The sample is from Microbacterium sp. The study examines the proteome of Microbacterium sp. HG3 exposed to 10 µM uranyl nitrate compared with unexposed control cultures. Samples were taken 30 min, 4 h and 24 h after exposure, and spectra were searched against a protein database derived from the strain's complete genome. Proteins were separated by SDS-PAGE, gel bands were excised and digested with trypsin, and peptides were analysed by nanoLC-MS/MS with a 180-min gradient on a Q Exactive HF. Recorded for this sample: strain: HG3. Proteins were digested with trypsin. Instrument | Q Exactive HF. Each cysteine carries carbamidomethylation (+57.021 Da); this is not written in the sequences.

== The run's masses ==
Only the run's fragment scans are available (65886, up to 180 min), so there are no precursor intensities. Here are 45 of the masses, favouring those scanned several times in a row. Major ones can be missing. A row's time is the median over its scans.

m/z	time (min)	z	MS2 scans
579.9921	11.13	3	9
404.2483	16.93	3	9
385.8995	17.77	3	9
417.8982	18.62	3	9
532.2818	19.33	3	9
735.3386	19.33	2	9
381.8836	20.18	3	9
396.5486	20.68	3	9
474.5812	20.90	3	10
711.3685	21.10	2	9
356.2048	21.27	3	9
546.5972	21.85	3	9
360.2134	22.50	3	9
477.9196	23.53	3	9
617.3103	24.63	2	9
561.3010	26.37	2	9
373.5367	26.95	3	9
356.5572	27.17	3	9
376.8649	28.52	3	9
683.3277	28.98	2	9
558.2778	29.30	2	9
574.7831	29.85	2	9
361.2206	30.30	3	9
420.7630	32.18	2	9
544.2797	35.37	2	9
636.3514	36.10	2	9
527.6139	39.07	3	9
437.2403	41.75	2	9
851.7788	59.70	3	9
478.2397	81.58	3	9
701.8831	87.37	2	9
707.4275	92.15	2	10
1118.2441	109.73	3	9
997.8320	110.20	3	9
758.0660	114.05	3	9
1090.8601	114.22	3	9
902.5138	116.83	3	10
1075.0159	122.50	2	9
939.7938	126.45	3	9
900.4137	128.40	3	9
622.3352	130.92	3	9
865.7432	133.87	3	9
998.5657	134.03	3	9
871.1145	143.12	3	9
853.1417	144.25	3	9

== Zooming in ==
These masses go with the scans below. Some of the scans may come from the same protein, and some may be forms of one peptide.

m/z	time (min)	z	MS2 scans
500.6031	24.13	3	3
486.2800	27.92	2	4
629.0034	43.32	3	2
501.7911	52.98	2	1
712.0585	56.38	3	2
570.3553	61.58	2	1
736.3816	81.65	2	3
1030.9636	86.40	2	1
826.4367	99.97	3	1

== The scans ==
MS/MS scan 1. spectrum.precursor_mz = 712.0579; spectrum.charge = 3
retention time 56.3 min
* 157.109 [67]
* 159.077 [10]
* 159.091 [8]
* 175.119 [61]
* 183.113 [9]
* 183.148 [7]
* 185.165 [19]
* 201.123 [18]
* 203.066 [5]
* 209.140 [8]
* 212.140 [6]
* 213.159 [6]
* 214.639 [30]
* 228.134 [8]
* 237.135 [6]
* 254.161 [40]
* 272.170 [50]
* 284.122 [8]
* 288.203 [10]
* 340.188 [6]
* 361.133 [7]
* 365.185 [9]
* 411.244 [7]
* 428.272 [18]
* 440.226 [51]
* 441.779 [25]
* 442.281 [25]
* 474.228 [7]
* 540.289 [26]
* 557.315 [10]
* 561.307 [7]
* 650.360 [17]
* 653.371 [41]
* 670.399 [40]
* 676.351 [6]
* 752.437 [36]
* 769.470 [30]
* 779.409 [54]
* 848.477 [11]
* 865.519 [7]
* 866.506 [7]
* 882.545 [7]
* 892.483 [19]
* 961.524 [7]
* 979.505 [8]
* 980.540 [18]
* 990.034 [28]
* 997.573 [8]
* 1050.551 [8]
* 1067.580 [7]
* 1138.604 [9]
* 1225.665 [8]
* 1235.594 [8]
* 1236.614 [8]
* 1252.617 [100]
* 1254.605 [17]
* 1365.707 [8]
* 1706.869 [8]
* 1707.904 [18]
Interpreted peaks:
  157.109 y1-H2O
  159.077 int. SA
  175.119 y1
  183.113 int. LS-H2O
  185.165 int. IV-CO
  201.123 int. LS
  203.066 int. SD
  213.159 int. IV
  214.639 y3 2+
  237.135 b2-NH3
  254.161 b2
  272.170 y2
  284.122 int. PGE
  340.188 int. EPL
  361.133 int. SASD
  411.244 y3-NH3
  428.272 y3
  440.226 b4
  441.779 y7 2+
  442.281 y7 2+ 13C
  540.289 y4-NH3
  557.315 y4
  650.360 b6
  653.371 y5-NH3
  670.399 y5
  752.437 y6-NH3
  769.470 y6
  779.409 b7
  865.519 y7-NH3
  882.545 y7
  892.483 b8
  961.524 b9-H2O
  979.505 b9
  980.540 b18 2+
  997.573 y8
  1050.551 b10
  1067.580 y9-NH3
  1138.604 y10-NH3
  1225.665 y11-NH3
  1235.594 b12-NH3
  1252.617 b12
  1365.707 b13
  1706.869 b16
Top candidate: RPGEPLELSASDIVLERPR - 99%
Source protein: Arginine--tRNA ligase (argS, A0AAD3X4N5, Microbacterium maritypicum)

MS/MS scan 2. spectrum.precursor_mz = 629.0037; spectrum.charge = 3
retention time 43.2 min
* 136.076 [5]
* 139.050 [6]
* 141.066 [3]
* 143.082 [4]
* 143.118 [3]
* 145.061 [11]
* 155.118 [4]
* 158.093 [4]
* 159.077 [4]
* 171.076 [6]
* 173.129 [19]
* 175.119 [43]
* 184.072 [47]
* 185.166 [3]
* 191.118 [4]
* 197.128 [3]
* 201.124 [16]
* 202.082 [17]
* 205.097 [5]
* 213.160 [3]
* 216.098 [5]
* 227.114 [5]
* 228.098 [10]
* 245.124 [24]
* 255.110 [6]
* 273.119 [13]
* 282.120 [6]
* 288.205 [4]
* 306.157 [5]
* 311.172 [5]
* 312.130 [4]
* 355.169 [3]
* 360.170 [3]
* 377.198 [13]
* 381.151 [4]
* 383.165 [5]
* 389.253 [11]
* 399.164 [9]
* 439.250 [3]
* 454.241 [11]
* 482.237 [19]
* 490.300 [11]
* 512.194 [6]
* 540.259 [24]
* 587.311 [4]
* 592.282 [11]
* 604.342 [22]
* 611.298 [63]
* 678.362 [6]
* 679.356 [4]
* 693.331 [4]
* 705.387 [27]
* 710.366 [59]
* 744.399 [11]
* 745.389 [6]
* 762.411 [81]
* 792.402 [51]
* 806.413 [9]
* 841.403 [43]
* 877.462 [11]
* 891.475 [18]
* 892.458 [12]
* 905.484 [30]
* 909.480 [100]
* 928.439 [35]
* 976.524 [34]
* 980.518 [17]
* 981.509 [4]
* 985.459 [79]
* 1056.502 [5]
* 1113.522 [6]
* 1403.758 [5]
Interpreted peaks:
  141.066 int. GT-H2O
  145.061 int. SG
  158.093 y1-NH3
  159.077 int. GT
  173.129 a2
  175.119 y1
  197.128 int. PV
  201.124 b2
  205.097 int. FG
  216.098 int. TN
  255.110 int. GTN-H2O
  273.119 int. GTN
  282.120 int. SGH
  288.205 y2
  311.172 int. PVN
  383.165 int. TSGH
  389.253 y3
  454.241 a5
  482.237 b5
  490.300 y4
  587.311 y5-NH3
  604.342 y5
  678.362 b7
  705.387 y6
  744.399 y7-H2O
  745.389 y7-NH3
  762.411 y7
  792.402 b8
  891.475 y8-H2O
  892.458 y8-NH3
  905.484 b9
  909.480 y8
  976.524 b10
  980.518 y9
  1403.758 y13
Top candidate: VTSGHPVNLAFGTNTTLR - 99%

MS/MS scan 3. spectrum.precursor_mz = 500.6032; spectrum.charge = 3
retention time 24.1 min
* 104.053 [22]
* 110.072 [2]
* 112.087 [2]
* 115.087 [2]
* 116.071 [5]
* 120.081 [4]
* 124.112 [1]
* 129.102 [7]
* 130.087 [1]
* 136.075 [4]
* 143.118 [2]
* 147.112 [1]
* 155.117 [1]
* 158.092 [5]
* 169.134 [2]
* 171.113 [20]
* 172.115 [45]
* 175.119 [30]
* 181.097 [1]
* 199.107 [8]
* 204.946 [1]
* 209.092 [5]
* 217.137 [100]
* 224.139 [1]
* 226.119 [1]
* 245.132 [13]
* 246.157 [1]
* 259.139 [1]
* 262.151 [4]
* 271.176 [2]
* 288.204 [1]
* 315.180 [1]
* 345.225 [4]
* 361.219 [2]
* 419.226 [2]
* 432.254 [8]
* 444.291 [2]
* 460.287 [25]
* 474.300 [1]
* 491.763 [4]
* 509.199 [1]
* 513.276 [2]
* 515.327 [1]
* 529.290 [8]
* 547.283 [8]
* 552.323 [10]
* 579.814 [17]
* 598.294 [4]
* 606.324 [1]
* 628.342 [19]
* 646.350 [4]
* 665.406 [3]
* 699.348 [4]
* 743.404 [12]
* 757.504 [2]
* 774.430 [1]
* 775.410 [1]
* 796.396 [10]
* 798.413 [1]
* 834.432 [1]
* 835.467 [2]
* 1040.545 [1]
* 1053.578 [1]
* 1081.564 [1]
Interpreted peaks:
  104.053 immonium M
  112.087 immonium R-NH3
  158.092 y1-NH3
  171.113 int. PT-CO
  175.119 y1
  181.097 int. PT-H2O
  199.107 int. PT
  217.137 a2
  245.132 b2
  271.176 y2-NH3
  288.204 y2
  315.180 int. GTR
  419.226 y12 3+
  460.287 y4
  513.276 int. PTGTR
  529.290 y10 2+
  579.814 y11 2+
  598.294 b12-NH3 2+
  628.342 y12 2+
  646.350 y6
  743.404 y7
  1040.545 y10-NH3
Top candidate: MLPTGTRPADATLR - 99%

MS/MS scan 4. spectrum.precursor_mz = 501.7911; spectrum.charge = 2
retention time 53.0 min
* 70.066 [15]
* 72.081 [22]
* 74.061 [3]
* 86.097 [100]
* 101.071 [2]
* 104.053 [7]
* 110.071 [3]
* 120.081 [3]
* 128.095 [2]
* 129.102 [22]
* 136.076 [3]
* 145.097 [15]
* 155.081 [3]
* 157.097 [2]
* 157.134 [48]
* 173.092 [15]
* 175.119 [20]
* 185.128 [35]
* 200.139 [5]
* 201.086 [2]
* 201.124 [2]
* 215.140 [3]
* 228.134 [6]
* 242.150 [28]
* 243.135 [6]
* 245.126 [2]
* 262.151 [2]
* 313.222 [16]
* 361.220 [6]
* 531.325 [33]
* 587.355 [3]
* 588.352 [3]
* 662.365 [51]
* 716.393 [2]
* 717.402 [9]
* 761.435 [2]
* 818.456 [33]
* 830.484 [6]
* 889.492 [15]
Interpreted peaks:
  72.081 immonium V
  86.097 immonium L/I
  104.053 immonium M
  129.102 int. GV-CO
  157.097 int. GV
  157.134 a2
  175.119 y1
  185.128 b2
  228.134 int. AGV
  242.150 b3
  245.126 y2-NH3
  262.151 y2
  361.220 y3
  531.325 y5
  662.365 y6
  761.435 y7
  818.456 y8
  889.492 y9
Top candidate: LAGVMGIVSR - 99%
Source protein: MOSC domain-containing protein (NMQ05_03510, A0ACD4B817, Microbacterium maritypicum)

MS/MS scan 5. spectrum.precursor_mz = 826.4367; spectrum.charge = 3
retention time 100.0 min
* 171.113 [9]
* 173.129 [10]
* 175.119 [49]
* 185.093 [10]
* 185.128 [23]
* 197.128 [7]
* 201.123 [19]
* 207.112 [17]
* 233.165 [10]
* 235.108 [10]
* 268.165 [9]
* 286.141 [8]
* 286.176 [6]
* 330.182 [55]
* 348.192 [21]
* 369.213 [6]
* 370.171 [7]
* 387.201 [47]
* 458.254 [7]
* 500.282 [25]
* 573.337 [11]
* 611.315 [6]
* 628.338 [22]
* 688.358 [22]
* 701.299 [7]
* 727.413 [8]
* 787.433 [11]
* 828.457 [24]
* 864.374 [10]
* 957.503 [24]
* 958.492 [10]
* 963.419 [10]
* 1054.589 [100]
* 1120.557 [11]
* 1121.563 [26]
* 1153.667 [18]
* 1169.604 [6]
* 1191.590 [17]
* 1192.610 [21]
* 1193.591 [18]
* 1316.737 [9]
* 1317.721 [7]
Interpreted peaks:
  171.113 int. LG
  173.129 a2
  175.119 y1
  197.128 int. VP
  201.123 b2
  207.112 int. SF-CO
  235.108 int. SF
  268.165 int. VPA
  330.182 b3-H2O
  348.192 b3
  500.282 b5-H2O
  573.337 y5
  628.338 b7-H2O
  688.358 y6
  787.433 y7
  1054.589 y10
  1153.667 y11
  1316.737 y12
Top candidate: LSFLGAGTYNHYVPAVVDEVIGR - 90%
Source protein: Aminomethyl-transferring glycine dehydrogenase subunit GcvPA (gcvPA, A0AAJ5VBX0, Microbacterium maritypicum)
Another precursor seems to contribute: ALTTALVDAGTTAVAYETVQLPDR [z=3] - b2 185.128, b3 286.176, y3 387.201, y6 727.413, y7 828.457, y8 957.503

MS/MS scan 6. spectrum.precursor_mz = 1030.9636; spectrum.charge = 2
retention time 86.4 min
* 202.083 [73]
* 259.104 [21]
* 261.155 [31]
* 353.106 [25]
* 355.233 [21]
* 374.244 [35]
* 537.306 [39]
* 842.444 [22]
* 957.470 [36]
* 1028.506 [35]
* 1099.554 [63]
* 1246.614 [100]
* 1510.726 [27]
Interpreted peaks:
  202.083 b2
  259.104 b3
  261.155 y2
  374.244 y3
  537.306 y4
  842.444 y7
  957.470 y8
  1028.506 y9
  1099.554 y10
  1246.614 y11
  1510.726 y13
Top candidate: SNGEYTYFAADAAYYLNK - 99%
Source protein: Arginine--tRNA ligase (argS, A0AAD3X4N5, Microbacterium maritypicum)

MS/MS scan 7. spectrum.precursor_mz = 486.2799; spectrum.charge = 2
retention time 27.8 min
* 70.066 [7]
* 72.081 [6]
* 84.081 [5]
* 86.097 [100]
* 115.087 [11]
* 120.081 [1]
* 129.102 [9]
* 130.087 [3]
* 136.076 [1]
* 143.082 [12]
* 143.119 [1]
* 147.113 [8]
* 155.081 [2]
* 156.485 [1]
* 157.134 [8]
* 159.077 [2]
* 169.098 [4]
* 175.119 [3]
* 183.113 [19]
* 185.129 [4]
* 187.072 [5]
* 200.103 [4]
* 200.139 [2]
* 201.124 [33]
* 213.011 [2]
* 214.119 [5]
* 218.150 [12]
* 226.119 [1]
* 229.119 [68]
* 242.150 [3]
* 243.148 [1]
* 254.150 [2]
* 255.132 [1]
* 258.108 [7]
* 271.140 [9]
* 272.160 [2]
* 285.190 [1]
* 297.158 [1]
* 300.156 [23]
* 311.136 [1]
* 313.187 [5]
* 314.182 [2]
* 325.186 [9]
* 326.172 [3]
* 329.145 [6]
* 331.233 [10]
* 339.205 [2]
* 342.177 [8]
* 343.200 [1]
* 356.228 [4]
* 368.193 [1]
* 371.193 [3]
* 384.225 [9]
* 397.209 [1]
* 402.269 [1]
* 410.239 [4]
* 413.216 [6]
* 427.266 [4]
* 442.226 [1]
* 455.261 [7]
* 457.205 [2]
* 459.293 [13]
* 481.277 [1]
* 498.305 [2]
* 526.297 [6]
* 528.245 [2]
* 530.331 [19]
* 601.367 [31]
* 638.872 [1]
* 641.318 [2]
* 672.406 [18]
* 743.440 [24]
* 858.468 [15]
Interpreted peaks:
  84.081 immonium K-NH3
  86.097 immonium L/I
  115.087 int. AA-CO
  129.102 y1-H2O
  130.087 y1-NH3
  143.082 int. AA
  147.113 y1
  157.134 int. AL-CO
  159.077 int. DA-CO
  185.129 int. AL
  187.072 int. DA
  200.103 int. AAG
  200.139 y2-H2O
  201.124 a2
  214.119 int. AAA
  218.150 y2
  229.119 b2
  242.150 int. GAL
  258.108 int. DAA
  271.140 int. AAAG
  272.160 a3
  300.156 b3
  313.187 int. AGAL
  329.145 int. DAAA
  331.233 y3
  343.200 a4
  371.193 b4
  402.269 y4
  442.226 b5
  459.293 y5
  530.331 y6
  601.367 y7
  672.406 y8
  743.440 y9
  858.468 y10
Top candidate: LDAAAAGALAK - 99%
Source protein: Arginine--tRNA ligase (argS, A0AAD3X4N5, Microbacterium maritypicum)

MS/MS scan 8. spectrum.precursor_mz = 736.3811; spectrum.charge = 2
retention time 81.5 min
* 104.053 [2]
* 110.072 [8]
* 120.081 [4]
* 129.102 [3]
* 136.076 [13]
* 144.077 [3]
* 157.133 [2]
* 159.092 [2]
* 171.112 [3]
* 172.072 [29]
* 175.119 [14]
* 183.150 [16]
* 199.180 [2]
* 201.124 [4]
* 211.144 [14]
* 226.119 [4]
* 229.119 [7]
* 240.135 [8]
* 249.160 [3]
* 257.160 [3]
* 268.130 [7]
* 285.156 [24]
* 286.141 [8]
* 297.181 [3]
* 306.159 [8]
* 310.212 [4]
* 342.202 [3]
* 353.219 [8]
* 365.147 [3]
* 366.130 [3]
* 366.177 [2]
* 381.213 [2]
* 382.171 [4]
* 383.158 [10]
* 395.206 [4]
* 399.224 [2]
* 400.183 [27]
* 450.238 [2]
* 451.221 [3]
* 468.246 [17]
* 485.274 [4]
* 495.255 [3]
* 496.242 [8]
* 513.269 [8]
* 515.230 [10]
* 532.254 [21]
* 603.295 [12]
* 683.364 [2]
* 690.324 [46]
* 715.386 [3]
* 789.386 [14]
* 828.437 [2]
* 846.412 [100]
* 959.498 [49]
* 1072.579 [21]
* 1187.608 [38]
Interpreted peaks:
  104.053 immonium M
  144.077 a2
  171.112 int. GL
  172.072 b2
  201.124 int. LD-CO
  229.119 int. LD
  257.160 a3
  268.130 b3-NH3
  285.156 b3
  286.141 int. GLD
  306.159 y2
  342.202 int. LDL
  382.171 b4-H2O
  383.158 b4-NH3
  399.224 int. GLDL
  400.183 b4
  485.274 a5
  495.255 b5-H2O
  496.242 b5-NH3
  513.269 b5
  515.230 y4-NH3
  532.254 y4
  603.295 y5
  690.324 y6
  789.386 y7
  846.412 y8
  959.498 y9
  1072.579 y10
  1187.608 y11
Top candidate: NGLDLLGVSAPERM - 99%
Source protein: Arginine--tRNA ligase (argS, A0AAD3X4N5, Microbacterium maritypicum)

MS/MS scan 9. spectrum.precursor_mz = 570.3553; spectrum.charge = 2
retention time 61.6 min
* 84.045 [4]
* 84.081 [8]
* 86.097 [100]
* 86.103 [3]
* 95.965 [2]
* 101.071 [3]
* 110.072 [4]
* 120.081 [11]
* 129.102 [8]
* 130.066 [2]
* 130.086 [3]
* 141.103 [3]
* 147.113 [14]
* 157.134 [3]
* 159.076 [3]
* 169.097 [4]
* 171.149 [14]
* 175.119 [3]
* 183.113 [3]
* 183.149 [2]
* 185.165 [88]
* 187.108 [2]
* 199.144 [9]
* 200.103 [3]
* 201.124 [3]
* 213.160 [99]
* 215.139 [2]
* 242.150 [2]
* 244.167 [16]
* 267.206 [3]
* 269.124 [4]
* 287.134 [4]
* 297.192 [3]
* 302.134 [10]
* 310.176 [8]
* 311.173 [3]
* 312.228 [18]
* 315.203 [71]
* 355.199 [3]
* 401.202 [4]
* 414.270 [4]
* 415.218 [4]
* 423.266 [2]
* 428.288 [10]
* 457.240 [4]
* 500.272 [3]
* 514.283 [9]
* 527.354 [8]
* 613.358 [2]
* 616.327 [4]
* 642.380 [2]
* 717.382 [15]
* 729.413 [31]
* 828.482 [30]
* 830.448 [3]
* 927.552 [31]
Interpreted peaks:
  84.081 immonium K-NH3
  86.097 immonium L/I
  129.102 y1-H2O
  130.086 y1-NH3
  141.103 int. PA-CO
  147.113 y1
  169.097 int. PA
  171.149 int. VV-CO
  185.165 a2
  187.108 int. VS
  199.144 int. VV
  201.124 y2-NH3
  213.160 b2
  297.192 y3-H2O
  302.134 int. VSD
  312.228 b3
  315.203 y3
  401.202 int. VVSD
  415.218 int. SDVL
  428.288 y4
  527.354 y5
  613.358 b6
  642.380 y6
  729.413 y7
  828.482 y8
  927.552 y9
Top candidate: VLVVSDVLPAK - 99%
Source protein: Aminomethyl-transferring glycine dehydrogenase subunit GcvPA (gcvPA, A0AAJ5VBX0, Microbacterium maritypicum)

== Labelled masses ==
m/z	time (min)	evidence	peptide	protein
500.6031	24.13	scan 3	MLPTGTRPADATLR	-
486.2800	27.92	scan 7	LDAAAAGALAK	argS
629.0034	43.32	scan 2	VTSGHPVNLAFGTNTTLR	-
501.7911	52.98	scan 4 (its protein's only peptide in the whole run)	LAGVMGIVSR	MOSC domain-containing protein (A0ACD4B817) (rests on one peptide)
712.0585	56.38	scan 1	RPGEPLELSASDIVLERPR	argS
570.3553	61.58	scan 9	VLVVSDVLPAK	gcvPA
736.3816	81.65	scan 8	NGLDLLGVSAPERM	argS
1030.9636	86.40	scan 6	SNGEYTYFAADAAYYLNK	argS
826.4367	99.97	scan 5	LSFLGAGTYNHYVPAVVDEVIGR	gcvPA

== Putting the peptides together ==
- Scans 1, 6, 7 and 8: 4 peptides of Arginine--tRNA ligase (argS, A0AAD3X4N5, Microbacterium maritypicum). These scans cover residues 22-40, 95-105, 309-326 and 541-554 of its 554 residues.
- Scans 5 and 9: 2 peptides of Aminomethyl-transferring glycine dehydrogenase subunit GcvPA (gcvPA, A0AAJ5VBX0, Microbacterium maritypicum). These scans cover residues 77-99 and 163-173 of its 462 residues.